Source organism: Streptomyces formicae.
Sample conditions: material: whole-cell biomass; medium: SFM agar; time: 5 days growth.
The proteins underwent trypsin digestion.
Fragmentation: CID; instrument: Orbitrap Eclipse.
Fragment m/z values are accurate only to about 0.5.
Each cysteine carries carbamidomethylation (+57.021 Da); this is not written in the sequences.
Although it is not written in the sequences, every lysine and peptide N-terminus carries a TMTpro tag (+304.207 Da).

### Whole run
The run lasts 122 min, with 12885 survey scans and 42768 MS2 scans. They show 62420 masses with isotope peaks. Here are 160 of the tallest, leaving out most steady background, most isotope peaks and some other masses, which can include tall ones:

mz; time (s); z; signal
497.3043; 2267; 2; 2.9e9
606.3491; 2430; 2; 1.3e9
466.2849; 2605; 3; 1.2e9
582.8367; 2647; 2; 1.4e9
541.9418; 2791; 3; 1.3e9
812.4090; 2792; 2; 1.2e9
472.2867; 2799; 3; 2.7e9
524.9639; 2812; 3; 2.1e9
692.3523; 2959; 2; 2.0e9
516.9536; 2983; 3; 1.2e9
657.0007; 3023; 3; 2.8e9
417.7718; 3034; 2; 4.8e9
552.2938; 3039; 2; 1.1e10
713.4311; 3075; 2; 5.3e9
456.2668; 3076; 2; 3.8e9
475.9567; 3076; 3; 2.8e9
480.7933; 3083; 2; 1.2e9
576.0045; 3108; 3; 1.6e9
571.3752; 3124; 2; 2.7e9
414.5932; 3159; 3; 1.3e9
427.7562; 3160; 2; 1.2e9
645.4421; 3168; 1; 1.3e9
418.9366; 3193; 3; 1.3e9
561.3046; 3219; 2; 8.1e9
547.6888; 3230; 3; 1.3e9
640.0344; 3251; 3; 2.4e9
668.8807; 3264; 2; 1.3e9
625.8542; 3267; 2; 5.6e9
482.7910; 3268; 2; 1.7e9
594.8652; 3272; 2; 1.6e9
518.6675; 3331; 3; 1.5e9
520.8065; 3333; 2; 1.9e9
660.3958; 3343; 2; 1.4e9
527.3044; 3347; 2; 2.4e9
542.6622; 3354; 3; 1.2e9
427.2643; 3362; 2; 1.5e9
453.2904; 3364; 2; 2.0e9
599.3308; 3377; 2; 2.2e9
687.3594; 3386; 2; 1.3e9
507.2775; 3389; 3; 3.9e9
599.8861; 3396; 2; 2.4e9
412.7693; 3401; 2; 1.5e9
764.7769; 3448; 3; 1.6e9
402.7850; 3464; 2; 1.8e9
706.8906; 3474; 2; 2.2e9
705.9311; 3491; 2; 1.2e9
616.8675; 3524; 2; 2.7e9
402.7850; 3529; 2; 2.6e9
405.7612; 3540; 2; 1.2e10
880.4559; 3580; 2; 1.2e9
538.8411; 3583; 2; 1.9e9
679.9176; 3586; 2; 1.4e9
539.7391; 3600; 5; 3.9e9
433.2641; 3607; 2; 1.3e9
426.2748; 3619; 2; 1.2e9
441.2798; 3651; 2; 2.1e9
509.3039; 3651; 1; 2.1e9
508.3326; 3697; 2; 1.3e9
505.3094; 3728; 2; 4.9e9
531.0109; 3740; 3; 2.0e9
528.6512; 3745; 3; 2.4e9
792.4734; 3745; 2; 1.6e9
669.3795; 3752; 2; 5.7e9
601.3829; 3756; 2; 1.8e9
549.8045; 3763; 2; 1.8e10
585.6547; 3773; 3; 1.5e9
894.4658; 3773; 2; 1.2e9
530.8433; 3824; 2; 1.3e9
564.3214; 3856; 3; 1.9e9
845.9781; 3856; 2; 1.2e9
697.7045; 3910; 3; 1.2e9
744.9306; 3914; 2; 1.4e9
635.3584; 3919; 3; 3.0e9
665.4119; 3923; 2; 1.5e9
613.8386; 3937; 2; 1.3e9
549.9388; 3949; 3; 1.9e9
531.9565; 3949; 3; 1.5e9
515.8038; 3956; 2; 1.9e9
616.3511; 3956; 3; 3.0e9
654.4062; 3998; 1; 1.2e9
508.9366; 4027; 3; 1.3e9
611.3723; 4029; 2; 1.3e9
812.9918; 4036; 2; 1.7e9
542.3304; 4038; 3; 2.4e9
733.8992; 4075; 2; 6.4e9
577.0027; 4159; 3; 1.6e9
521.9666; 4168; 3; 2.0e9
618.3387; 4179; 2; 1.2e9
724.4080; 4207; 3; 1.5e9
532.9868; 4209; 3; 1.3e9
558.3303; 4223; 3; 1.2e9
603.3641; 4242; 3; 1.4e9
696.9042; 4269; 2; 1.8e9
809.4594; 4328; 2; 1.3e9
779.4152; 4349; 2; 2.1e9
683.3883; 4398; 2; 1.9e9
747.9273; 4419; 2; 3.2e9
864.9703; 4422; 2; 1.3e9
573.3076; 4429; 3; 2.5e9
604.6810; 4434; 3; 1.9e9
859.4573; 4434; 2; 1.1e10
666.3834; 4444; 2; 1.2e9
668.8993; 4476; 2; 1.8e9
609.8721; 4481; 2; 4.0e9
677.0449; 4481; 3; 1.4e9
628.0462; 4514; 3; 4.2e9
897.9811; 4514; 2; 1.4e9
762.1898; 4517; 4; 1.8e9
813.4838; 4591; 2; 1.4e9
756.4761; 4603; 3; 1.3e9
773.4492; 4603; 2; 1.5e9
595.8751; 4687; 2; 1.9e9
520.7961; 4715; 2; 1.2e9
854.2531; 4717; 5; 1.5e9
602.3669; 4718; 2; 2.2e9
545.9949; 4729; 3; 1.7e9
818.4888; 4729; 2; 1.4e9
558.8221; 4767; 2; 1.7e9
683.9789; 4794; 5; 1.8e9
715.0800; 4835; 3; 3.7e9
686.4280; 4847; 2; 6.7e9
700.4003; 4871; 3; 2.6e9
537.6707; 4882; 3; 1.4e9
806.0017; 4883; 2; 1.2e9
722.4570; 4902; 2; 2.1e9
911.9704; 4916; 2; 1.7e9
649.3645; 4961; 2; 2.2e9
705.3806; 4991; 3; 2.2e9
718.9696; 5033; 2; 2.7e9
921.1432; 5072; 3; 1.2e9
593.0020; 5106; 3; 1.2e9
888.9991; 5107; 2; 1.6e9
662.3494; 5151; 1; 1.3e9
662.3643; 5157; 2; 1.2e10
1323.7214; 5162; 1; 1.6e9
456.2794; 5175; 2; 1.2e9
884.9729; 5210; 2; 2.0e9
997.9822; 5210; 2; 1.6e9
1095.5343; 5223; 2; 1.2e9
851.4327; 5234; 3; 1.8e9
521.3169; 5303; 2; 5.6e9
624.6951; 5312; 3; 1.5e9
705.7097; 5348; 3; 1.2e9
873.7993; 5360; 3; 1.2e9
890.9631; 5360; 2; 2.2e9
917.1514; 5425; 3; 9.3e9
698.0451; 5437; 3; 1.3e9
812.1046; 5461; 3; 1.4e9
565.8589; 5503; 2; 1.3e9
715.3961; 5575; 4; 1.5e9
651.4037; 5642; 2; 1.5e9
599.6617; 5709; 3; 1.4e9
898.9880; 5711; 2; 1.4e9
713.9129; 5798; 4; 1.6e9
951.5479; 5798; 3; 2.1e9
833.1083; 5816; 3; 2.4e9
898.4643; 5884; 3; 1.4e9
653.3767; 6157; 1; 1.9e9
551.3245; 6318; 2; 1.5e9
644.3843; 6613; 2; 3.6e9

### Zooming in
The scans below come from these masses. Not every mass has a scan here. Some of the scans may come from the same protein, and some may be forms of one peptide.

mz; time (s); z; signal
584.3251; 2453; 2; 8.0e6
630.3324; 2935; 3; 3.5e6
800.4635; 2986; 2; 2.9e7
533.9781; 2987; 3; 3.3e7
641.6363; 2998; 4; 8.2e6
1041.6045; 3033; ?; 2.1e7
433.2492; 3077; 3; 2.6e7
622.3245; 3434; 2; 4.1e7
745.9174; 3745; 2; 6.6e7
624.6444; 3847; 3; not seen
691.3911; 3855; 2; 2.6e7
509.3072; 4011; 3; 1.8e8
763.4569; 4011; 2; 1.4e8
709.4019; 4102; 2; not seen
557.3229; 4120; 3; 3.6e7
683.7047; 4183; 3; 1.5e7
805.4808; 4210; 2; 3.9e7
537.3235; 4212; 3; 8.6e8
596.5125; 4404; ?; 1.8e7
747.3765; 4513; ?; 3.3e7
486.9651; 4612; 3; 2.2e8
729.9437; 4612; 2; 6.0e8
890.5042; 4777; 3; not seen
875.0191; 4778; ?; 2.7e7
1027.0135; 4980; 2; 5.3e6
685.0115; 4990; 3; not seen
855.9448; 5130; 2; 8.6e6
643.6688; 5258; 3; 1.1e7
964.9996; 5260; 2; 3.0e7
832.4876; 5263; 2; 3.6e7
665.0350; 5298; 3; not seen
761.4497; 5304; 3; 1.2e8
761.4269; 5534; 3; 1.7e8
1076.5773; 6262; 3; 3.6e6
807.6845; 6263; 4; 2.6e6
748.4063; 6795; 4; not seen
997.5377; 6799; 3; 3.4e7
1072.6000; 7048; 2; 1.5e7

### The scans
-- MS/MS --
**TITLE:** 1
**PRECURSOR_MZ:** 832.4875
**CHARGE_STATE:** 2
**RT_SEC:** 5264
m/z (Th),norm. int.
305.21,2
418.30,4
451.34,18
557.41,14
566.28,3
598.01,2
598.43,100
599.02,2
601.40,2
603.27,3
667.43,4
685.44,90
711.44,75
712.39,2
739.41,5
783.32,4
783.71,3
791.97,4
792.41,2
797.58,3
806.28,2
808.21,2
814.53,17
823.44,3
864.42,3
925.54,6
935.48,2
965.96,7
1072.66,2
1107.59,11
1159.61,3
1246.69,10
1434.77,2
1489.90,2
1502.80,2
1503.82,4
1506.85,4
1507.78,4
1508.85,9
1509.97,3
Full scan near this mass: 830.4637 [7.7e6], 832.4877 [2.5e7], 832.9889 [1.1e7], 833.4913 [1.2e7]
Best hit: ISSFPVGDGIVLR
Probability correct: 0.99
Other possibilities: none
From: DNA topoisomerase 1 (topA, A0A291QD26)
Ions assigned:
418.30 → b1
557.41 → y5
711.44 → a4
739.41 → b4
823.44 → p-H2O^2+
925.54 → y9
935.48 → b6
1072.66 → y10
1107.59 → b8
1159.61 → y11
1246.69 → y12
1489.90 → b12

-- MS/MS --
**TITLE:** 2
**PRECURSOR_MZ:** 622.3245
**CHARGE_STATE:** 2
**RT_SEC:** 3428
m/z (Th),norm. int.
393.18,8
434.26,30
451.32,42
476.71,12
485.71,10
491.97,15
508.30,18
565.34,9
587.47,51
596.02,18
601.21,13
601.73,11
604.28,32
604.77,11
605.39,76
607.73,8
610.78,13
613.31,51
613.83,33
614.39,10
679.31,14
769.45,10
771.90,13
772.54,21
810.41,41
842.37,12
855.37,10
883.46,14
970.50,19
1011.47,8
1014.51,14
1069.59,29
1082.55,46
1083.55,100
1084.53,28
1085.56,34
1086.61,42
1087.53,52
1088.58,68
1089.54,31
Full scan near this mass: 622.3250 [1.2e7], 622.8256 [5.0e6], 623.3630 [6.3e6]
Best hit: EMGFNSVR
Probability correct: 0.99
Other possibilities: none
From: Beta-galactosidase (KY5_7374, A0A291QLF4)
Ions assigned:
434.26 → b1
565.34 → b2
604.28 → b3-H2O
613.31 → p-H2O^2+
679.31 → y6
769.45 → b4
810.41 → y7
883.46 → b5
970.50 → b6
1069.59 → b7

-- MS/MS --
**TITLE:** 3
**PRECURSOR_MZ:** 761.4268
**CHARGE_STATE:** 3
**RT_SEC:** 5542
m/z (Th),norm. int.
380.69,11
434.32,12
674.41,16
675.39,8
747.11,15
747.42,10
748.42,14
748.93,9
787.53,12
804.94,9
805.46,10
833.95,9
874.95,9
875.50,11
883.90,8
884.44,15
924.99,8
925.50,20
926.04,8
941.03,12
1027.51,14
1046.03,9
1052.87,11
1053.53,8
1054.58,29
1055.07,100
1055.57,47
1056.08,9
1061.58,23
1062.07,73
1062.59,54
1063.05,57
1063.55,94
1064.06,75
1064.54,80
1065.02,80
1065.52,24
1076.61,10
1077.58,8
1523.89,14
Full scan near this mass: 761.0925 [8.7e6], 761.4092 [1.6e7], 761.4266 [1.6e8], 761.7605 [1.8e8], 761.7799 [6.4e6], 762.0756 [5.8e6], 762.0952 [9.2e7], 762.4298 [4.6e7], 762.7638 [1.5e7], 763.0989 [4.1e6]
Best hit: EIGRPSTYSSIIGTILDR
Probability correct: 0.90
Other possibilities: none
From: DNA topoisomerase 1 (topA, A0A291QD26)
Ions assigned:
380.69 → b4^2+
434.32 → b1
674.41 → y6
675.39 → y6 iso1
748.42 → b11^2+
787.53 → y7
804.94 → b12^2+
833.95 → b13^2+
874.95 → b14-H2O^2+
884.44 → b14^2+
925.50 → y17^2+
941.03 → b15^2+
1027.51 → b7-H2O
1055.07 → b17^2+

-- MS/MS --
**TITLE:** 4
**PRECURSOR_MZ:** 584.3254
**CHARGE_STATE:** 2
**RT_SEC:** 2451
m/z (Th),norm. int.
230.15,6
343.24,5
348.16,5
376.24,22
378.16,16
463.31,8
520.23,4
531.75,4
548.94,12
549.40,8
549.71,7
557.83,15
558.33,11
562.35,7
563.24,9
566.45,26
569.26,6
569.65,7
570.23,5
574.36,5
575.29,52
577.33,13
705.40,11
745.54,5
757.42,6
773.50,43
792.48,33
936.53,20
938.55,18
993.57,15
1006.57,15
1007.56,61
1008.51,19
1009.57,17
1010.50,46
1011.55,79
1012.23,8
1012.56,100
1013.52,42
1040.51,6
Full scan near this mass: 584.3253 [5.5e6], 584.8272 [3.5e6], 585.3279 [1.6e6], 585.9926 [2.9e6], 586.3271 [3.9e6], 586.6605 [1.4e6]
Best hit: ASGGPVYGR
Probability correct: 0.99
Other possibilities: none
From: Putative short-chain type dehydrogenase/reductase (KY5_2364c, A0A291Q702)
Ions assigned:
348.16 → a1
376.24 → b1
378.16 → y3-NH3
463.31 → b2
520.23 → b3
549.40 → a4
574.36 → y5-NH3
575.29 → p-H2O^2+
577.33 → b4
705.40 → y7
745.54 → a6
773.50 → b6
792.48 → y8
936.53 → b7
993.57 → b8

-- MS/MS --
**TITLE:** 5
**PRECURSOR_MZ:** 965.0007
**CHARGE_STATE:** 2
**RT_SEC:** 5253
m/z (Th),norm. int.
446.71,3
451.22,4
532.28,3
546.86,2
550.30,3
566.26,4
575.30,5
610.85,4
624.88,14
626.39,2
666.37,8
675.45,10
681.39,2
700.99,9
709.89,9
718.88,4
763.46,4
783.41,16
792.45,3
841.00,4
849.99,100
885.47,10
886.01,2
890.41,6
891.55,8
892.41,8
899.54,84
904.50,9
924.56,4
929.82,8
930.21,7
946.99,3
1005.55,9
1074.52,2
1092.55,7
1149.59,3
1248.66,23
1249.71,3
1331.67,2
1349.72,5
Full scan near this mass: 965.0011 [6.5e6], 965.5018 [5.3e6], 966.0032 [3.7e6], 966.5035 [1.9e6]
Best hit: GTYHELSGVTSFDVL
Probability correct: 0.99
Other possibilities: none
From: Uncharacterized protein (KY5_6033, A0A291QH70)
Ions assigned:
624.88 → b9^2+
626.39 → b3
675.45 → b10^2+
681.39 → y6
709.89 → b11-H2O^2+
718.88 → b11^2+
763.46 → b4
783.41 → b12-H2O^2+
792.45 → b12^2+
849.99 → b13^2+
899.54 → b14^2+
924.56 → y9
1005.55 → b6
1074.52 → b7-H2O
1092.55 → b7
1149.59 → b8
1248.66 → b9
1249.71 → b9 iso1
1331.67 → b10-H2O
1349.72 → b10

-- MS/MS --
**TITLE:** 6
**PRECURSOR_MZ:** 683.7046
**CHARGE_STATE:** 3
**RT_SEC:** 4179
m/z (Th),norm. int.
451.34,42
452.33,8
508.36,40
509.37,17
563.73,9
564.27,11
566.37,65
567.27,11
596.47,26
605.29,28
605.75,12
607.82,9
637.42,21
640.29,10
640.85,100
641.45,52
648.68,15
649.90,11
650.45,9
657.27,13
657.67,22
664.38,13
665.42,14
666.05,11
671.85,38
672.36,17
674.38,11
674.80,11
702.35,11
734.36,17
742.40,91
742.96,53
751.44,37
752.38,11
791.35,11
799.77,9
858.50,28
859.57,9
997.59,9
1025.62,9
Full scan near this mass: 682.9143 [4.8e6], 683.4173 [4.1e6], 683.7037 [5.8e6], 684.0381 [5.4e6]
Best hit: SYEIDLTTANADK
Probability correct: 0.90
Other possibilities: none
From: Histone protein Lsr2 (KY5_4486, A0A291QDE4)
Ions assigned:
451.34 → y1
452.33 → y1 iso1
563.73 → b7^2+
566.37 → y2
567.27 → y2 iso1
637.42 → y3
640.85 → b9-H2O^2+
742.40 → b11^2+
751.44 → y4
752.38 → y4 iso1
799.77 → b12^2+
1025.62 → b6

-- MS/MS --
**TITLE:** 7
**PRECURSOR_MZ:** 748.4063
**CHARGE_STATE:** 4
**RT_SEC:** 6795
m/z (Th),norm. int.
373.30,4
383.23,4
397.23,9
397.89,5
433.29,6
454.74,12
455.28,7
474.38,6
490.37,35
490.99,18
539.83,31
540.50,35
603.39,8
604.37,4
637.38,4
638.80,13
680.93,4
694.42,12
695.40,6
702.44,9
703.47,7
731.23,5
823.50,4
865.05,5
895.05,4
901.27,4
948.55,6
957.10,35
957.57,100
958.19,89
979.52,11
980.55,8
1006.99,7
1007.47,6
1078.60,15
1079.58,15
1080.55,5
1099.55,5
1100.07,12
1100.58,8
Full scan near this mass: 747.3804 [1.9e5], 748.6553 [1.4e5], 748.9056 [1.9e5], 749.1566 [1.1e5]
Best hit: QFGGVDAVPIALATTDADEIVETVVR
Probability correct: 0.90
Other possibilities: none
From: NAD-dependent malic enzyme (KY5_5403, A0A291QFD9)
Ions assigned:
373.30 → y3
397.23 → b5^2+
433.29 → b1
454.74 → b6^2+
474.38 → y4
490.37 → b7^2+
539.83 → b8^2+
603.39 → y5
604.37 → y5 iso1
637.38 → b3
694.42 → b4
695.40 → b4 iso1
702.44 → y6
957.10 → y18^2+
979.52 → b7
980.55 → b7 iso1
1078.60 → b8
1100.07 → y21^2+

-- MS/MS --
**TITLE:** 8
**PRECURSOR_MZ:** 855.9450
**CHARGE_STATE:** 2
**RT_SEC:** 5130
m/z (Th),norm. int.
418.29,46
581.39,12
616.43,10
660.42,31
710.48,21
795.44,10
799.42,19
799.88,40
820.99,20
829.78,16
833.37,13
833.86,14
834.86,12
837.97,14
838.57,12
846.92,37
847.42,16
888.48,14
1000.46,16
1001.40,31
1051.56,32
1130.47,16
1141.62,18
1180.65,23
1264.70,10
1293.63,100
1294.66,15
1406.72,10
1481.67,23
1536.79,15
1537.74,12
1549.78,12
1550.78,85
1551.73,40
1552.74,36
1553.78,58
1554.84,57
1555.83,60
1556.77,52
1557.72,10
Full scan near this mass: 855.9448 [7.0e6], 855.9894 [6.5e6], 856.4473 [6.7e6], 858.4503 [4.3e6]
Best hit: LYENGFITYMR
Probability correct: 0.99
Other possibilities: none
From: DNA topoisomerase 1 (topA, A0A291QD26)
Ions assigned:
418.29 → b1
581.39 → b2
710.48 → b3
846.92 → p-H2O^2+
1001.40 → y8
1130.47 → y9
1141.62 → b7
1293.63 → y10
1294.66 → y10 iso1
1536.79 → b10
1537.74 → b10 iso1

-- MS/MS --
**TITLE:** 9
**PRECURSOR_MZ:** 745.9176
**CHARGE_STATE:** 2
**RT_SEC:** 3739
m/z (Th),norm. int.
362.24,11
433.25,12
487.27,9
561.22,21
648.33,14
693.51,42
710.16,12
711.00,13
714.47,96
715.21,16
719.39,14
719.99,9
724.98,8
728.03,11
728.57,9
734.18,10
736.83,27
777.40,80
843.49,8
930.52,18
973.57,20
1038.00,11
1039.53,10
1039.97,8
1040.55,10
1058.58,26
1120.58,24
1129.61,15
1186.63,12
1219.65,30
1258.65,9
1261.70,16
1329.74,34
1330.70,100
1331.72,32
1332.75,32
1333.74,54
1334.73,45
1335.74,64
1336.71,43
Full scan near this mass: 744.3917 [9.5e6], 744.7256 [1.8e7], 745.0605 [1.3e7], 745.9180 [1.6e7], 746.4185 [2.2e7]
Best hit: GAGASEPVFVPR
Probability correct: 0.99
Other possibilities: none
From: Dioxygenase (KY5_0687, A0A291Q2I6)
Ions assigned:
362.24 → b1
433.25 → b2
561.22 → b4
648.33 → b5
714.47 → y6
736.83 → p-H2O^2+
777.40 → b6
843.49 → y7
930.52 → y8
973.57 → b8
1040.55 → y10-H2O
1058.58 → y10
1120.58 → b9
1129.61 → y11
1219.65 → b10

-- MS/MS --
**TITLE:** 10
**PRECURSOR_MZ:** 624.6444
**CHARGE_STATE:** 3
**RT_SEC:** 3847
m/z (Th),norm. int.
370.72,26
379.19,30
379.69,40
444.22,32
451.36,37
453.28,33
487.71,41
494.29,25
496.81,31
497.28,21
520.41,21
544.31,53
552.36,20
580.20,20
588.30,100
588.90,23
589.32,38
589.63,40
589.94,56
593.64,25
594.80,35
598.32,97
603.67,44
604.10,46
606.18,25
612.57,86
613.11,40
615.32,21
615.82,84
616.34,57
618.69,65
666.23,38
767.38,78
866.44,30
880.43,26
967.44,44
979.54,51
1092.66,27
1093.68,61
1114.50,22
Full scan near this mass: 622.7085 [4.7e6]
Best hit: SGAHTFSITGDN(+0.98)GFR
Probability correct: 0.98
Other possibilities: none
From: Beta-galactosidase (KY5_7374, A0A291QLF4)
Ions assigned:
379.19 → y3
379.69 → b5^2+
453.28 → b6^2+
494.29 → y4
496.81 → b7^2+
520.41 → b3
604.10 → b9^2+
618.69 → p-H2O^3+
666.23 → y6
767.38 → y7
880.43 → y8
967.44 → y9
1114.50 → y10

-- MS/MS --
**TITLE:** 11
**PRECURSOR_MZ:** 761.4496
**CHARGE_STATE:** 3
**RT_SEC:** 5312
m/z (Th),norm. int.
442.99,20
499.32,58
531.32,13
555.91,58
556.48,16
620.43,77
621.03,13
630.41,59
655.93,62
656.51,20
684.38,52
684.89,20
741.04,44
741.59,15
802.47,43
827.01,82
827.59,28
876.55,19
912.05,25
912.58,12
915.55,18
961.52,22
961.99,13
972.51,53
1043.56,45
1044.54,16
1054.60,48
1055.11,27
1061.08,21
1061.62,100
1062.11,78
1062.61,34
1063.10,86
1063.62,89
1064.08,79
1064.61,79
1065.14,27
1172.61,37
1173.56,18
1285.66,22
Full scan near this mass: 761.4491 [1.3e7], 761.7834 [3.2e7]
Best hit: KFLLEAGIGDVAVADR
Probability correct: 0.50
Other possibilities: KFLLEAGLGDVAVADR 0.50
From: NAD-dependent malic enzyme (KY5_5403, A0A291QFD9)
Ions assigned for the leading candidate:
442.99 → b2^2+
499.32 → b3^2+
531.32 → y5
555.91 → b4^2+
620.43 → b5^2+
630.41 → y6
655.93 → b6^2+
684.38 → b7^2+
741.04 → b8^2+
802.47 → y8
827.01 → b10^2+
876.55 → b11^2+
912.05 → b12^2+
915.55 → y9
961.52 → b13^2+
972.51 → y10
1043.56 → y11
1044.54 → y11 iso1
1054.60 → b15^2+
1172.61 → y12
1173.56 → y12 iso1
1285.66 → y13

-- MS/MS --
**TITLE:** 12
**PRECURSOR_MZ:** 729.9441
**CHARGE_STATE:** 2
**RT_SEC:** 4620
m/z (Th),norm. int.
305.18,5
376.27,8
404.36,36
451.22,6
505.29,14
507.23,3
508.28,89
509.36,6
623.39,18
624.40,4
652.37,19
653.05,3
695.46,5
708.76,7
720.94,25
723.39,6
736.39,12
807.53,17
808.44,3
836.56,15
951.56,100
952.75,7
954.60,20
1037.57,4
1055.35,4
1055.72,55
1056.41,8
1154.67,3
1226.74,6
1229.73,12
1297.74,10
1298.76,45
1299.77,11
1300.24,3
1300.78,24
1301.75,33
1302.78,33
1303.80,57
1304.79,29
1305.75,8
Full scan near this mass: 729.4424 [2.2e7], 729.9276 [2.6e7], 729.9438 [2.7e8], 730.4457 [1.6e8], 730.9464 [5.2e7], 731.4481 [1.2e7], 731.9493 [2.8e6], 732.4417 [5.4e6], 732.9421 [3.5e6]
Best hit: VTFALDGK
Probability correct: 0.99
Other possibilities: none
From: Histone protein Lsr2 (KY5_4486, A0A291QDE4)
Ions assigned:
376.27 → a1
404.36 → b1
451.22 → y1
505.29 → b2
508.28 → y2
509.36 → y2 iso1
623.39 → y3
652.37 → b3
695.46 → a4
720.94 → p-H2O^2+
723.39 → b4
736.39 → y4
807.53 → y5
808.44 → y5 iso1
836.56 → b5
951.56 → b6
952.75 → b6 iso1
954.60 → y6
1037.57 → y7-H2O
1055.72 → y7

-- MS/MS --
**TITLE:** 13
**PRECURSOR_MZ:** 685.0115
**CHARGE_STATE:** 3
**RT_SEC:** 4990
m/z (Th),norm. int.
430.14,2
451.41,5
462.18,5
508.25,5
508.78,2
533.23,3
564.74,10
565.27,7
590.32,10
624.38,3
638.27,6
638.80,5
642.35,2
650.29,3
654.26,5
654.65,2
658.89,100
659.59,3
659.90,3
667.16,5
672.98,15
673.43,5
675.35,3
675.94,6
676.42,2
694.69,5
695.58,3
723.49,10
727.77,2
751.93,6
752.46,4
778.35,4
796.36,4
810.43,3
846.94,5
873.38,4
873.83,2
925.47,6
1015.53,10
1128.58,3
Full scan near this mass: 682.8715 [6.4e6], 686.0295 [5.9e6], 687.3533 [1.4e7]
Best hit: EFYDGVIFSTGATADR
Probability correct: 0.90
Other possibilities: none
From: ferredoxin--NADP(+) reductase (KY5_0475c, A0A291Q1U0)
Ions assigned:
462.18 → y4
533.23 → y5
564.74 → b7^2+
590.32 → y6
672.98 → b9-H2O^2+
723.49 → b10-H2O^2+
751.93 → b11-H2O^2+
778.35 → y8
796.36 → b12^2+
810.43 → y15^2+
846.94 → b13^2+
925.47 → y9
1015.53 → b6
1128.58 → b7

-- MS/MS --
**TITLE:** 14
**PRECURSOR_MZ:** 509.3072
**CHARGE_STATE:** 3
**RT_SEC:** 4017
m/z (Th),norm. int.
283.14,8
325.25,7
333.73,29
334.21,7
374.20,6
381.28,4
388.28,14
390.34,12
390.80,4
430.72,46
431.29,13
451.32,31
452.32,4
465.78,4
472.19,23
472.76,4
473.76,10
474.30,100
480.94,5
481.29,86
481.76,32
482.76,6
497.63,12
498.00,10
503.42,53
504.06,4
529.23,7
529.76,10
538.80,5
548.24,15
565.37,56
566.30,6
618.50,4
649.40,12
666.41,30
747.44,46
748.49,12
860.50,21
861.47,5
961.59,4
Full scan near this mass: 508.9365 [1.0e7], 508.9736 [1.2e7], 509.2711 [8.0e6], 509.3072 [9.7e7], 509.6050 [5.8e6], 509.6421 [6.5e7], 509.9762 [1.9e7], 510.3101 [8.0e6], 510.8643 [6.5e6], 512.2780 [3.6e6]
Best hit: ELAEITNK
Probability correct: 0.99
Other possibilities: none
From: NAD-dependent malic enzyme (KY5_5403, A0A291QFD9)
Ions assigned:
283.14 → y2^2+
333.73 → y3^2+
374.20 → b4^2+
381.28 → y4-H2O^2+
390.34 → y4^2+
430.72 → b5^2+
451.32 → y1
452.32 → y1 iso1
472.19 → b6-H2O^2+
481.29 → b6^2+
503.42 → p-H2O^3+
529.76 → b7-H2O^2+ or b7-NH3^2+
548.24 → y2-NH3
565.37 → y2
566.30 → y2 iso1
618.50 → b3
649.40 → y3-NH3
666.41 → y3
747.44 → b4
748.49 → b4 iso1
860.50 → b5
861.47 → b5 iso1
961.59 → b6

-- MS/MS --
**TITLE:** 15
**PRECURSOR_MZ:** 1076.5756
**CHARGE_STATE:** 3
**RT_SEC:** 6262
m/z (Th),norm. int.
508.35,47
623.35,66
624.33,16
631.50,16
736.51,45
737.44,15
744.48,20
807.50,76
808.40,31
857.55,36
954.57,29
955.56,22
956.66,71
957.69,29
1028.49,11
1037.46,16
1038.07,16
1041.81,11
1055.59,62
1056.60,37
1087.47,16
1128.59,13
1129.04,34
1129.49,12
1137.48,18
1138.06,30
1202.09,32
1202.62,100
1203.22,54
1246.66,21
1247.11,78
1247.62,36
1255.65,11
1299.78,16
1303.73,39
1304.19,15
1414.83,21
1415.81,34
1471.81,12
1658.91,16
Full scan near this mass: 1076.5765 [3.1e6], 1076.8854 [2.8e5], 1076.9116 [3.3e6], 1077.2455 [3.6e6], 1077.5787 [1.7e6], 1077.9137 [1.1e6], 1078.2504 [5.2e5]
Relative to scan 12, the neutral mass is about 1768.83 Da heavier. Recurring here: scan 12's y2, y3, y4, y5, y6 and y7.
Best hit: VQVLLVDDLDGGEADETVTFALDGK
Probability correct: 0.99
Other possibilities: none
From: Histone protein Lsr2 (KY5_4486, A0A291QDE4)
Ions assigned:
508.35 → y2
623.35 → y3
624.33 → y3 iso1
631.50 → b3
736.51 → y4
737.44 → y4 iso1
744.48 → b4
807.50 → y5
808.40 → y5 iso1
857.55 → b5
954.57 → y6
955.56 → y6 iso1
956.66 → b6
957.69 → b6 iso1
1028.49 → b17-H2O^2+
1037.46 → b17^2+
1055.59 → y7
1056.60 → y7 iso1
1087.47 → b18^2+
1138.06 → b19^2+
1202.09 → b20-H2O^2+
1247.11 → b21^2+
1255.65 → y9
1299.78 → b9
1414.83 → b10
1471.81 → b11

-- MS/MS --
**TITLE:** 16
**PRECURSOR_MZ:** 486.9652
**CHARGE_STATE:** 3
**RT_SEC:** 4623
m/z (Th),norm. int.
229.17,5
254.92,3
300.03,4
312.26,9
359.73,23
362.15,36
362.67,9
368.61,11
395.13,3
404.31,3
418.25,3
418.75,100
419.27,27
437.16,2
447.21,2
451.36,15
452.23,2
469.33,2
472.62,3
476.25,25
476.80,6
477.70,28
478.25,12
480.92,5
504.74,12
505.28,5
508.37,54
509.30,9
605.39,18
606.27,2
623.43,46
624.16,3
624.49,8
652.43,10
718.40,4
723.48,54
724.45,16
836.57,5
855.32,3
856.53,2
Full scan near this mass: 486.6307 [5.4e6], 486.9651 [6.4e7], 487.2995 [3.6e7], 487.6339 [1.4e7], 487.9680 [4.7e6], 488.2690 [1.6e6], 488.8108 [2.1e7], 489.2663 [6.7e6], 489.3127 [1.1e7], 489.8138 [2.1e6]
The same neutral mass as scan 12, in a different charge state and at about the same time. Recurring here: scan 12's b2, b3, b4, b5, y1, y2 and y3.
Best hit: VTFALDGK
Probability correct: 0.99
Other possibilities: none
From: Histone protein Lsr2 (KY5_4486, A0A291QDE4)
Ions assigned:
312.26 → y3^2+
359.73 → y4-H2O^2+
362.15 → b4^2+
368.61 → y4^2+
418.75 → b5^2+
451.36 → y1
452.23 → y1 iso1
476.25 → b6^2+
477.70 → y6^2+
504.74 → b7^2+
505.28 → b2
508.37 → y2
509.30 → y2 iso1
605.39 → y3-H2O
606.27 → y3-H2O iso1
623.43 → y3
652.43 → b3
723.48 → b4
724.45 → b4 iso1
836.57 → b5

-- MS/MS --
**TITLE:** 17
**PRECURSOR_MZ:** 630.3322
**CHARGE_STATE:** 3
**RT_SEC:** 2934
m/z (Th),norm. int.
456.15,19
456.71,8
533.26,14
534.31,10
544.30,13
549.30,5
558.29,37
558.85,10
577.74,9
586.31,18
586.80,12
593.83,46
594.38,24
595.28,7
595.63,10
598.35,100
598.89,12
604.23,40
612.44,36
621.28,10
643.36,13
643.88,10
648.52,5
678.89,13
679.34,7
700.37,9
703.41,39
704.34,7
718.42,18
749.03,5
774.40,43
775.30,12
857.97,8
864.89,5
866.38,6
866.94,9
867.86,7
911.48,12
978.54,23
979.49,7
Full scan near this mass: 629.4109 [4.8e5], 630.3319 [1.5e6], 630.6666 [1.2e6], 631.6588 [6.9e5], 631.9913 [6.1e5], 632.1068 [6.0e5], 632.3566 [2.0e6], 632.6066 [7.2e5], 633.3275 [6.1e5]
Best hit: AASPSPYHAVASAAER
Probability correct: 0.99
Other possibilities: none
From: Probable M18 family aminopeptidase 2 (apeB, A0A291QBS8)
Ions assigned:
456.15 → y9^2+
533.26 → y5
549.30 → b8-H2O^2+
558.29 → b8^2+
586.31 → y11^2+ or y6-H2O
593.83 → b9^2+
604.23 → y6
643.36 → b10^2+
679.34 → b11^2+
700.37 → b5-H2O
703.41 → y7
704.34 → y7 iso1
718.42 → b5
774.40 → y8
775.30 → y8 iso1
857.97 → b15^2+
911.48 → y9
978.54 → b7
979.49 → b7 iso1

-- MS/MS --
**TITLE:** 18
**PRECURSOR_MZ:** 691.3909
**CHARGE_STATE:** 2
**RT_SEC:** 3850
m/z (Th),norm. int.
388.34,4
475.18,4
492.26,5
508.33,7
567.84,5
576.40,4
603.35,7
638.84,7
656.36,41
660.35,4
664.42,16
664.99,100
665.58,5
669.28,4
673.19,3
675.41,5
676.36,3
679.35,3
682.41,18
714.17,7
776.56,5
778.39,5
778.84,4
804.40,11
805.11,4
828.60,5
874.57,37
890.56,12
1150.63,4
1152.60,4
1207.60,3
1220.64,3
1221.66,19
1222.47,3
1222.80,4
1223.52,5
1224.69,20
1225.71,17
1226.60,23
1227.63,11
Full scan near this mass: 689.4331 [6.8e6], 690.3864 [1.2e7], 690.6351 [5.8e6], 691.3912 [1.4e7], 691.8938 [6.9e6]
Best hit: GSLLTNPYGR
Probability correct: 0.90
Other possibilities: none
From: Putative membrane-associated oxidoreductase (KY5_2033, A0A291Q5N6)
Ions assigned:
475.18 → y4-NH3
492.26 → y4
675.41 → b4
682.41 → p-H2O^2+
776.56 → b5
890.56 → b6
1150.63 → b8
1207.60 → b9

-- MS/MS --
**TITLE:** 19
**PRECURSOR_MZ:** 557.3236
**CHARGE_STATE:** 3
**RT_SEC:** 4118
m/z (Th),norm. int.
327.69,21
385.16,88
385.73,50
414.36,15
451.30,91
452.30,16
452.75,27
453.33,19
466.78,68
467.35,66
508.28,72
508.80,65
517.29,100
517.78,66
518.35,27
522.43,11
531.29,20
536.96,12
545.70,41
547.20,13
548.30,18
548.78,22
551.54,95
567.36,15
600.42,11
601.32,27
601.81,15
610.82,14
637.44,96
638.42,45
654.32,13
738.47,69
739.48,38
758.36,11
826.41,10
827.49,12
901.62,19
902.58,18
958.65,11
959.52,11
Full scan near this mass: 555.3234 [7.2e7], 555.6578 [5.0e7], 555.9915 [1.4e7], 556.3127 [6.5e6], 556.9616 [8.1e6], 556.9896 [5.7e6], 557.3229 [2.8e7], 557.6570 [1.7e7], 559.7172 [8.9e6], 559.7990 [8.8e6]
Best hit: LVHDYTWK
Probability correct: 0.99
Other possibilities: none
From: NAD-dependent malic enzyme (KY5_5403, A0A291QFD9)
Ions assigned:
327.69 → b3^2+
385.16 → b4^2+
451.30 → y1
452.30 → y1 iso1
466.78 → b5^2+
508.80 → y5^2+
517.78 → b6^2+
551.54 → p-H2O^3+
601.32 → b7-H2O^2+
610.82 → b7^2+
637.44 → y2
638.42 → y2 iso1
654.32 → b3
738.47 → y3
739.48 → y3 iso1
901.62 → y4

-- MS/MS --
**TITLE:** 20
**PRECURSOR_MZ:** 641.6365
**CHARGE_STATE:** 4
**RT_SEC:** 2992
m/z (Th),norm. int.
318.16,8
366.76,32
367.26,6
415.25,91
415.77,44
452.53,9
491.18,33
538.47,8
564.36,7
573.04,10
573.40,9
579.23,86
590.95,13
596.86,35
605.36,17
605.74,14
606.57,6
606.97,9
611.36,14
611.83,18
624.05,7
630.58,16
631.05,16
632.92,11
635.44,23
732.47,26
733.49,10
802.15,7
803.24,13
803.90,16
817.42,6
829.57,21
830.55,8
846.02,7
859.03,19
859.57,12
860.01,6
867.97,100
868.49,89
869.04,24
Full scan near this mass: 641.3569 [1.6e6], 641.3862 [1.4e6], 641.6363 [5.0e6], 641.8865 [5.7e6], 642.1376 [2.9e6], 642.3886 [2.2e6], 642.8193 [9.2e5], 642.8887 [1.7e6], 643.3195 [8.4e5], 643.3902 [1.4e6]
Best hit: KKADDYTPPPSK
Probability correct: 0.99
Other possibilities: none
From: Cell division protein CrgA (crgA, A0A291QBM8)
Ions assigned:
366.76 → y4^2+
415.25 → y5^2+
538.47 → y2
579.23 → b7^3+
635.44 → y3
732.47 → y4
733.49 → y4 iso1
817.42 → b6^2+
829.57 → y5
830.55 → y5 iso1
859.03 → b7-H2O^2+
867.97 → b7^2+

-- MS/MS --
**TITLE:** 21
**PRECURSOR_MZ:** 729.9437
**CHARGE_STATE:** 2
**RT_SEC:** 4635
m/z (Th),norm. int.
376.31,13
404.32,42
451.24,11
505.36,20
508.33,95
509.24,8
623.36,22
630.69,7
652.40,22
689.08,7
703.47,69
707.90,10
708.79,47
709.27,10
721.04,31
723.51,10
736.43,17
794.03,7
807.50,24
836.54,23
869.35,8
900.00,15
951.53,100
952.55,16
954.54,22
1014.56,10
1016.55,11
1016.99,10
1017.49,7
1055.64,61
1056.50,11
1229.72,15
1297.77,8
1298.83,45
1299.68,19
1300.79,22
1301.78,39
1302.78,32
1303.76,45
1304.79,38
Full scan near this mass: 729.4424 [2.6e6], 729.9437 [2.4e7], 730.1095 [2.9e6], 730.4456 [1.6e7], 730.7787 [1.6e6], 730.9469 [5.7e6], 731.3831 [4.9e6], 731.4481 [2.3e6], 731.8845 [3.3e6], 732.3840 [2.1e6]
The same precursor as scan 12 and at about the same time. Shared peaks include scan 12's b6, y1, y2, y3, y4, y5, y6 and y7.
Best hit: VTFALDGK
Probability correct: 0.99
Other possibilities: none
From: Histone protein Lsr2 (KY5_4486, A0A291QDE4)
Ions assigned:
376.31 → a1
404.32 → b1
451.24 → y1
505.36 → b2
508.33 → y2
509.24 → y2 iso1
623.36 → y3
652.40 → b3
721.04 → p-H2O^2+
723.51 → b4
736.43 → y4
807.50 → y5
836.54 → b5
951.53 → b6
952.55 → b6 iso1
954.54 → y6
1055.64 → y7
1056.50 → y7 iso1

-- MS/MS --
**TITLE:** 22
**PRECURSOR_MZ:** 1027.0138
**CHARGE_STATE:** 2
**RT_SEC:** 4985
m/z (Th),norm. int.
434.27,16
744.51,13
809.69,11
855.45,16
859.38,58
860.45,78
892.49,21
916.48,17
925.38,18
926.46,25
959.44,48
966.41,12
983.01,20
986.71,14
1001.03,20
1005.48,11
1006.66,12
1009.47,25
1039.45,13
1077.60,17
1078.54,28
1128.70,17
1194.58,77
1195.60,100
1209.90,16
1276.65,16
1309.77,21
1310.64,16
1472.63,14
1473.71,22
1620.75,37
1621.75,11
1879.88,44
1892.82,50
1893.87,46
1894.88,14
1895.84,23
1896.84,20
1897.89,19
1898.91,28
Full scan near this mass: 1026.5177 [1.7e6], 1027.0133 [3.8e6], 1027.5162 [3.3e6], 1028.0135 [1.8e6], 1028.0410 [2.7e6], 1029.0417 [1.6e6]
Best hit: EFYDGVIFSTGATADR
Probability correct: 0.90
Other possibilities: none
From: ferredoxin--NADP(+) reductase (KY5_0475c, A0A291Q1U0)
Ions assigned:
434.27 → b1
744.51 → b3
859.38 → b4
916.48 → b5
925.38 → y9
1128.70 → b7
1194.58 → y12
1309.77 → y13
1310.64 → y13 iso1
1472.63 → y14

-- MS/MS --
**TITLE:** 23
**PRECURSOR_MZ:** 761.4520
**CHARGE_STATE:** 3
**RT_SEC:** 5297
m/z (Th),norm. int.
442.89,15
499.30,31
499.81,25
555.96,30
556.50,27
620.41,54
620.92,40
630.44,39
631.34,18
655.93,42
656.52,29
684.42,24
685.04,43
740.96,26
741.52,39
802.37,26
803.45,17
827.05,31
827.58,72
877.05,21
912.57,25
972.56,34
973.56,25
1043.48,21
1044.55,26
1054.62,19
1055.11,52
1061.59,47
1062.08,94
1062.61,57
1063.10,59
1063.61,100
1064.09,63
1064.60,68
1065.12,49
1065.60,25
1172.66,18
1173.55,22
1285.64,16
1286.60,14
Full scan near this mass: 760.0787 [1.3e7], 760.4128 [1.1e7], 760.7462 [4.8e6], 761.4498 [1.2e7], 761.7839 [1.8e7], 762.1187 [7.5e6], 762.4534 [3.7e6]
Best hit: KFLLEAGIGDVAVADR
Probability correct: 0.50
Other possibilities: KFLLEAGLGDVAVADR 0.50
From: NAD-dependent malic enzyme (KY5_5403, A0A291QFD9)
Ions assigned for the leading candidate:
442.89 → b2^2+
499.30 → b3^2+
555.96 → b4^2+
620.41 → b5^2+
630.44 → y6
631.34 → y6 iso1
655.93 → b6^2+
684.42 → b7^2+
740.96 → b8^2+
802.37 → y8
803.45 → y8 iso1
827.05 → b10^2+
972.56 → y10
973.56 → y10 iso1
1043.48 → y11
1055.11 → b15^2+
1172.66 → y12
1285.64 → y13
1286.60 → y13 iso1

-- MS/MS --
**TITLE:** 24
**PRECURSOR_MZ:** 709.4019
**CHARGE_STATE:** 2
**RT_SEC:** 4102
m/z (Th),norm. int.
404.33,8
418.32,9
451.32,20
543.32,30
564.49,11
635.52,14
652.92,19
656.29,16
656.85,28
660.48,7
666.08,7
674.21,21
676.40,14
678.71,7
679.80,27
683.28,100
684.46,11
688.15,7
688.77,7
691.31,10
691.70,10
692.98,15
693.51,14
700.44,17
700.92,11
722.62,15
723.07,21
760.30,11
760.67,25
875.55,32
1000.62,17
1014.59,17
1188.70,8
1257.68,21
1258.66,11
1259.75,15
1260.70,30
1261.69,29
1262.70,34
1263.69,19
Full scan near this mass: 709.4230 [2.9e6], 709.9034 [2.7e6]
Best hit: VNLEDISAPR
Probability correct: 0.45
Other possibilities: none of these 0.55
From: NAD-dependent malic enzyme (KY5_5403, A0A291QFD9), if the peptide is right
Ions assigned:
404.33 → b1
543.32 → y5
700.44 → p-H2O^2+
760.67 → b4
875.55 → b5
1014.59 → y9

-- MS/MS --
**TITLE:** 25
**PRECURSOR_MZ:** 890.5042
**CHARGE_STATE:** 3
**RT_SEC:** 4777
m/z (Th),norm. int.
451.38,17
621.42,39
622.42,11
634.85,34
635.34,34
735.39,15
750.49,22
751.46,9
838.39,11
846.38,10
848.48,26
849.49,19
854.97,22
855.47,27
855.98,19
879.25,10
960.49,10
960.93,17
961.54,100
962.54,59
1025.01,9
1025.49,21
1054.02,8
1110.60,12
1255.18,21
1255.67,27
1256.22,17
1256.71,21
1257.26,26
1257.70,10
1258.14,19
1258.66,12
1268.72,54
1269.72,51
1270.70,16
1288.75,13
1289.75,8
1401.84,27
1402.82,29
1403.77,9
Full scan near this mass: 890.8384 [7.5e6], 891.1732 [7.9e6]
Best hit: TAEELLPTEIPANVHEGLK
Probability correct: 0.99
Other possibilities: none
From: ferredoxin--NADP(+) reductase (KY5_0475c, A0A291Q1U0)
Ions assigned:
451.38 → y1
621.42 → y3
622.42 → y3 iso1
634.85 → y9^2+
735.39 → b4
750.49 → y4
751.46 → y4 iso1
848.48 → b5
855.47 → y13^2+
960.93 → b15^2+
961.54 → b6
962.54 → b6 iso1
1025.49 → b16^2+
1054.02 → b17^2+
1268.72 → y9
1269.72 → y9 iso1
1288.75 → b9
1289.75 → b9 iso1
1401.84 → b10
1402.82 → b10 iso1

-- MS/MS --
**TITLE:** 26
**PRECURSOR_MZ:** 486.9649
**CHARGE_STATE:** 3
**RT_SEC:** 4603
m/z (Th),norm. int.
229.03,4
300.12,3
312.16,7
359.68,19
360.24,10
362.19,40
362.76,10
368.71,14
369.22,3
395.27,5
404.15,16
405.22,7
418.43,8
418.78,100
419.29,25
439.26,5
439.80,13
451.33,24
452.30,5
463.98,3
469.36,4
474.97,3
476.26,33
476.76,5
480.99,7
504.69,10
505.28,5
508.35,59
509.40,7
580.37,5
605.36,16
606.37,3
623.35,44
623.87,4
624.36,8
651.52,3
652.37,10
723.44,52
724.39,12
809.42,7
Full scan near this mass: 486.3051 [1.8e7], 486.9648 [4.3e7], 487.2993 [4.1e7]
The same neutral mass as scan 21, in a different charge state. The peaks in common include scan 21's b2, b3, b4, y1, y2 and y3.
Best hit: VTFALDGK
Probability correct: 0.99
Other possibilities: none
From: Histone protein Lsr2 (KY5_4486, A0A291QDE4)
Ions assigned:
312.16 → y3^2+
359.68 → y4-H2O^2+
362.19 → b4^2+
368.71 → y4^2+
395.27 → y5-H2O^2+
404.15 → y5^2+ or b1
418.78 → b5^2+
451.33 → y1
452.30 → y1 iso1
476.26 → b6^2+
504.69 → b7^2+
505.28 → b2
508.35 → y2
509.40 → y2 iso1
605.36 → y3-H2O
623.35 → y3
652.37 → b3
723.44 → b4
724.39 → b4 iso1

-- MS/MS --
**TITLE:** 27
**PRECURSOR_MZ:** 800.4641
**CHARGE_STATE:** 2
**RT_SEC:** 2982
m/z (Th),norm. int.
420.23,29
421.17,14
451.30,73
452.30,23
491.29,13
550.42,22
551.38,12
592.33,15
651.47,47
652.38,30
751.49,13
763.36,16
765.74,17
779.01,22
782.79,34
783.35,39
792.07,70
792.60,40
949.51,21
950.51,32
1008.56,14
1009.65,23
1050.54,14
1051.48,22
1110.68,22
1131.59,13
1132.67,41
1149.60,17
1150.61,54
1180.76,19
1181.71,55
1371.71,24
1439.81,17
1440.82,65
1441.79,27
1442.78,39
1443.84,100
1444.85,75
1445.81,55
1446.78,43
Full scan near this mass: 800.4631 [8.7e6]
Best hit: DATGNSVTVK
Probability correct: 0.99
Other possibilities: none
From: DNA topoisomerase 1 (topA, A0A291QD26)
Ions assigned:
420.23 → b1
451.30 → y1
452.30 → y1 iso1
491.29 → b2
550.42 → y2
592.33 → b3
651.47 → y3
763.36 → b5
949.51 → b7
1008.56 → y7
1050.54 → b8
1131.59 → b9-H2O
1149.60 → b9
1180.76 → y9

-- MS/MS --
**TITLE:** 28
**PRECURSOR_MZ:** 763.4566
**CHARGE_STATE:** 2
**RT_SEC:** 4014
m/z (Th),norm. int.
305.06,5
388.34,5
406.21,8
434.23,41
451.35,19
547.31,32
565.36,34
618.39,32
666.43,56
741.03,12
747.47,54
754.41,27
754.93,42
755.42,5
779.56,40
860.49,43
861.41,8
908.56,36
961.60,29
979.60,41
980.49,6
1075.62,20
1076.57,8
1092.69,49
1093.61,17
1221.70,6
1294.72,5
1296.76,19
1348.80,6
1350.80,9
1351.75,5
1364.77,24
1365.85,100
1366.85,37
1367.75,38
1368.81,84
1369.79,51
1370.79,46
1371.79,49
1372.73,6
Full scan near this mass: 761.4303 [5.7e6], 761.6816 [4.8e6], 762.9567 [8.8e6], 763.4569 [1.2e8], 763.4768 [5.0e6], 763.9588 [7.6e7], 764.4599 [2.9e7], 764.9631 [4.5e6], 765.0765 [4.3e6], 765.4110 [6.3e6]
The same neutral mass as scan 14, in a different charge state and at about the same time. The peaks in common include scan 14's b3, b4, b5, b6, y1, y2 and y3.
Best hit: ELAEITNK
Probability correct: 0.99
Other possibilities: none
From: NAD-dependent malic enzyme (KY5_5403, A0A291QFD9)
Ions assigned:
406.21 → a1
434.23 → b1
451.35 → y1
565.36 → y2
618.39 → b3
666.43 → y3
747.47 → b4
754.93 → p-H2O^2+
779.56 → y4
860.49 → b5
861.41 → b5 iso1
908.56 → y5
961.60 → b6
979.60 → y6
980.49 → y6 iso1
1075.62 → b7
1076.57 → b7 iso1
1092.69 → y7
1093.61 → y7 iso1

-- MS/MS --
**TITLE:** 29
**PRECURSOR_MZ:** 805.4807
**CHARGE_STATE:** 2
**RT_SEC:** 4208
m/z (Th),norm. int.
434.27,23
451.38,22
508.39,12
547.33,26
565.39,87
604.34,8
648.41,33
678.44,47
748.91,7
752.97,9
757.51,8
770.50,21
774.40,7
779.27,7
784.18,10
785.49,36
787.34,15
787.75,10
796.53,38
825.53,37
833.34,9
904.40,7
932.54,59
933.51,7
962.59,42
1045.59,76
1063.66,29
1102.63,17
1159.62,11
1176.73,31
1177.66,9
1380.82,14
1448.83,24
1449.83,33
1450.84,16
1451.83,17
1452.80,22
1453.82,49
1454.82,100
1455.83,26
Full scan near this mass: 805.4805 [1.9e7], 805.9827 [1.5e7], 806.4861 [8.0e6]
Best hit: ELTHFIGGK
Probability correct: 0.99
Other possibilities: none
From: methylmalonate-semialdehyde dehydrogenase (CoA acylating) (KY5_7614, A0A291QM61)
Ions assigned:
434.27 → b1
451.38 → y1
508.39 → y2
547.33 → b2
565.39 → y3
648.41 → b3
678.44 → y4
757.51 → a4
785.49 → b4
796.53 → p-H2O^2+
825.53 → y5
904.40 → a5
932.54 → b5
933.51 → b5 iso1
962.59 → y6
1045.59 → b6
1063.66 → y7
1102.63 → b7
1159.62 → b8
1176.73 → y8
1177.66 → y8 iso1

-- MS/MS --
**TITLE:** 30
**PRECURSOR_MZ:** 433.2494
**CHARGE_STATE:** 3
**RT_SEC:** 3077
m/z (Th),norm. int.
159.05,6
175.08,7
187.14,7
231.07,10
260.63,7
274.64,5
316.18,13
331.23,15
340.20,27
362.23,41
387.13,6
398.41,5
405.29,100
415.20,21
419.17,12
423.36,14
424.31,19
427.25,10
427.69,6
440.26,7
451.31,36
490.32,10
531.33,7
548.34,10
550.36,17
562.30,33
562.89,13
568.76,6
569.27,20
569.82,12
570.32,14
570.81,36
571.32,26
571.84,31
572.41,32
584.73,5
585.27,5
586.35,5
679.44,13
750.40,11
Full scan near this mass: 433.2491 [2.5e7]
Best hit: RSPYAPFR
Probability correct: 0.90
Other possibilities: none
From: DNA topoisomerase 1 (topA, A0A291QD26)
Ions assigned:
175.08 → y1
231.07 → b1^2+
274.64 → b2^2+
419.17 → y3
427.25 → p-H2O^3+
440.26 → b5^2+
490.32 → y4
531.33 → b2-NH3
548.34 → b2
562.30 → b7^2+
750.40 → y6

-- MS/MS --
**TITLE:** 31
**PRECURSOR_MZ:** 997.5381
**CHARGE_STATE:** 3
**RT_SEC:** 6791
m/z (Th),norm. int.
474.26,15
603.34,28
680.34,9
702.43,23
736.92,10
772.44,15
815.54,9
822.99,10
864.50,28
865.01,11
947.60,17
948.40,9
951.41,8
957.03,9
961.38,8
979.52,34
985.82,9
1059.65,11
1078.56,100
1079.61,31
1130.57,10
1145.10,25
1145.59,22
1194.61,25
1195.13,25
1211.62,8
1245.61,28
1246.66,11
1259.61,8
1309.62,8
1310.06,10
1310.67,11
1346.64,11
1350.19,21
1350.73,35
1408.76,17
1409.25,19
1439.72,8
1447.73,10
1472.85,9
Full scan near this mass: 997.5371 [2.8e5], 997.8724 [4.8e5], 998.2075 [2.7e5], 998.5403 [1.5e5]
The same neutral mass as scan 7, in a different charge state and at about the same time. Recurring here: that scan's b7, b8, y4, y5, y6 and y18^2+.
Best hit: QFGGVDAVPIALATTDADEIVETVVR
Probability correct: 0.90
Other possibilities: none
From: NAD-dependent malic enzyme (KY5_5403, A0A291QFD9)
Ions assigned:
474.26 → y4
603.34 → y5
680.34 → b11^2+
702.43 → y6
736.92 → b12^2+
772.44 → b13^2+
815.54 → y7
822.99 → b14^2+
864.50 → b15-H2O^2+
957.03 → y18^2+
961.38 → b7-H2O
979.52 → b7
1059.65 → y9
1078.56 → b8
1079.61 → b8 iso1
1130.57 → y10
1145.10 → b20^2+
1194.61 → b21^2+
1245.61 → y11
1246.66 → y11 iso1
1259.61 → b22^2+
1310.06 → b23^2+
1346.64 → y12
1350.19 → b24-H2O^2+
1408.76 → b25^2+
1447.73 → y13
1472.85 → b12

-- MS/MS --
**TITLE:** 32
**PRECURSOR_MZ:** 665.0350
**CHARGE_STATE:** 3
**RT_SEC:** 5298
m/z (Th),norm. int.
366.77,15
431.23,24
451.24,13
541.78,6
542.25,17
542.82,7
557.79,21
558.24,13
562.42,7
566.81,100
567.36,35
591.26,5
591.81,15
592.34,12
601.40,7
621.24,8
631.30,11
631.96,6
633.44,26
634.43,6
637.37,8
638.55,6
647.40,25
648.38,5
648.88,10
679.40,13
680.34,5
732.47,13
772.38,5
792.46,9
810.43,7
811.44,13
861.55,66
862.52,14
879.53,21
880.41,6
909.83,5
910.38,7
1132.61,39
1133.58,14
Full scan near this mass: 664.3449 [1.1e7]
Best hit: SAVAVEPGVSIDLFER
Probability correct: 0.99
Other possibilities: none
From: ferredoxin--NADP(+) reductase (KY5_0475c, A0A291Q1U0)
Ions assigned:
366.77 → b5^2+
451.24 → y3
557.79 → b9^2+ or y10-H2O^2+
562.42 → b3
566.81 → y10^2+
592.34 → b10-H2O^2+
601.40 → b10^2+
631.30 → y11^2+
633.44 → b4
634.43 → b4 iso1
648.88 → b11-H2O^2+
679.40 → y5
680.34 → y5 iso1
732.47 → b5
792.46 → y6
861.55 → b6
862.52 → b6 iso1
879.53 → y7
880.41 → y7 iso1
1132.61 → y10
1133.58 → y10 iso1

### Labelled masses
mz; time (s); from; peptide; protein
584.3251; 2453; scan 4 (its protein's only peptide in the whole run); ASGGPVYGR; Putative short-chain type dehydrogenase/reductase (A0A291Q702) (rests on one peptide)
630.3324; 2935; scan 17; AASPSPYHAVASAAER; apeB
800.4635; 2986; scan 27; DATGNSVTVK; topA
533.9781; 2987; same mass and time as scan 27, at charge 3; DATGNSVTVK; topA
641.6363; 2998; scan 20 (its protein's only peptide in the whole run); KKADDYTPPPSK; crgA (rests on one peptide)
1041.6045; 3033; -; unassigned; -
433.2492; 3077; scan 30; RSPYAPFR; topA
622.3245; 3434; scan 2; EMGFNSVR; Beta-galactosidase (A0A291QLF4)
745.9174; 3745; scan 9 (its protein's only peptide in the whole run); GAGASEPVFVPR; Dioxygenase (A0A291Q2I6) (rests on one peptide)
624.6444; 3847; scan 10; SGAHTFSITGDN(+0.98)GFR; Beta-galactosidase (A0A291QLF4)
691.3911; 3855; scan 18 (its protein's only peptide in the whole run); GSLLTNPYGR; Putative membrane-associated oxidoreductase (A0A291Q5N6) (rests on one peptide)
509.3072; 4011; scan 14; ELAEITNK; NAD-dependent malic enzyme (A0A291QFD9)
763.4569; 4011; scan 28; ELAEITNK; NAD-dependent malic enzyme (A0A291QFD9)
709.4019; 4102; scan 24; VNLEDISAPR (only a guess); NAD-dependent malic enzyme (A0A291QFD9), if the peptide is right
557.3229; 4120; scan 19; LVHDYTWK; NAD-dependent malic enzyme (A0A291QFD9)
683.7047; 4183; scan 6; SYEIDLTTANADK; Histone protein Lsr2 (A0A291QDE4)
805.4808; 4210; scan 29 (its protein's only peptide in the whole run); ELTHFIGGK; methylmalonate-semialdehyde dehydrogenase (CoA acylating) (A0A291QM61) (rests on one peptide)
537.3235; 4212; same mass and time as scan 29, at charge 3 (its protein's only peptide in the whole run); ELTHFIGGK; methylmalonate-semialdehyde dehydrogenase (CoA acylating) (A0A291QM61) (rests on one peptide)
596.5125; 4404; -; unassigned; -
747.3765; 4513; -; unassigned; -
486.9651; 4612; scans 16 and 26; VTFALDGK; Histone protein Lsr2 (A0A291QDE4)
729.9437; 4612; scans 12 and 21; VTFALDGK; Histone protein Lsr2 (A0A291QDE4)
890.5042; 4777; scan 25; TAEELLPTEIPANVHEGLK; ferredoxin--NADP(+) reductase (A0A291Q1U0)
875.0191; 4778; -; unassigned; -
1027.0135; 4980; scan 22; EFYDGVIFSTGATADR; ferredoxin--NADP(+) reductase (A0A291Q1U0)
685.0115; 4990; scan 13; EFYDGVIFSTGATADR; ferredoxin--NADP(+) reductase (A0A291Q1U0)
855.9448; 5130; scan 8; LYENGFITYMR; topA
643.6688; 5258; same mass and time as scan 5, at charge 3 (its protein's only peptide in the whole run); GTYHELSGVTSFDVL; Uncharacterized protein (A0A291QH70) (rests on one peptide)
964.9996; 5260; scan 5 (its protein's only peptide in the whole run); GTYHELSGVTSFDVL; Uncharacterized protein (A0A291QH70) (rests on one peptide)
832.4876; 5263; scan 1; ISSFPVGDGIVLR; topA
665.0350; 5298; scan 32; SAVAVEPGVSIDLFER; ferredoxin--NADP(+) reductase (A0A291Q1U0)
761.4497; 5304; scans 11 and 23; KFLLEAGIGDVAVADR (I or L uncertain); NAD-dependent malic enzyme (A0A291QFD9)
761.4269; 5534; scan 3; EIGRPSTYSSIIGTILDR; topA
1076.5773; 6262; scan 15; VQVLLVDDLDGGEADETVTFALDGK; Histone protein Lsr2 (A0A291QDE4)
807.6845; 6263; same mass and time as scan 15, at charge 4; VQVLLVDDLDGGEADETVTFALDGK; Histone protein Lsr2 (A0A291QDE4)
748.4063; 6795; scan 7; QFGGVDAVPIALATTDADEIVETVVR; NAD-dependent malic enzyme (A0A291QFD9)
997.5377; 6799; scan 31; QFGGVDAVPIALATTDADEIVETVVR; NAD-dependent malic enzyme (A0A291QFD9)
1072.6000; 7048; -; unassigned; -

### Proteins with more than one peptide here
- Scans 1, 3, 8, 27 and 30: 5 peptides of DNA topoisomerase 1 (topA, A0A291QD26). These scans cover residues 292-299, 325-335, 420-429, 516-533 and 633-645 of its 947 residues.
- Scans 2 and 10: 2 peptides of Beta-galactosidase (KY5_7374, A0A291QLF4). These scans cover residues 106-120 and 635-642 of its 875 residues.
- Scans 6, 12, 15, 16, 21 and 26: 3 peptides of Histone protein Lsr2 (KY5_4486, A0A291QDE4). These scans cover residues 5-42 of its 112 residues.
- Scans 7, 11, 14, 19, 23, 28 and 31: 4 peptides of NAD-dependent malic enzyme (KY5_5403, A0A291QFD9). These scans cover residues 36-43, 80-105, 184-199 and 216-223 of its 370 residues. Scan 24 may belong here too.
- Scans 13, 22, 25 and 32: 3 peptides of ferredoxin--NADP(+) reductase (KY5_0475c, A0A291Q1U0). These scans cover residues 26-41, 95-110 and 168-186 of its 454 residues.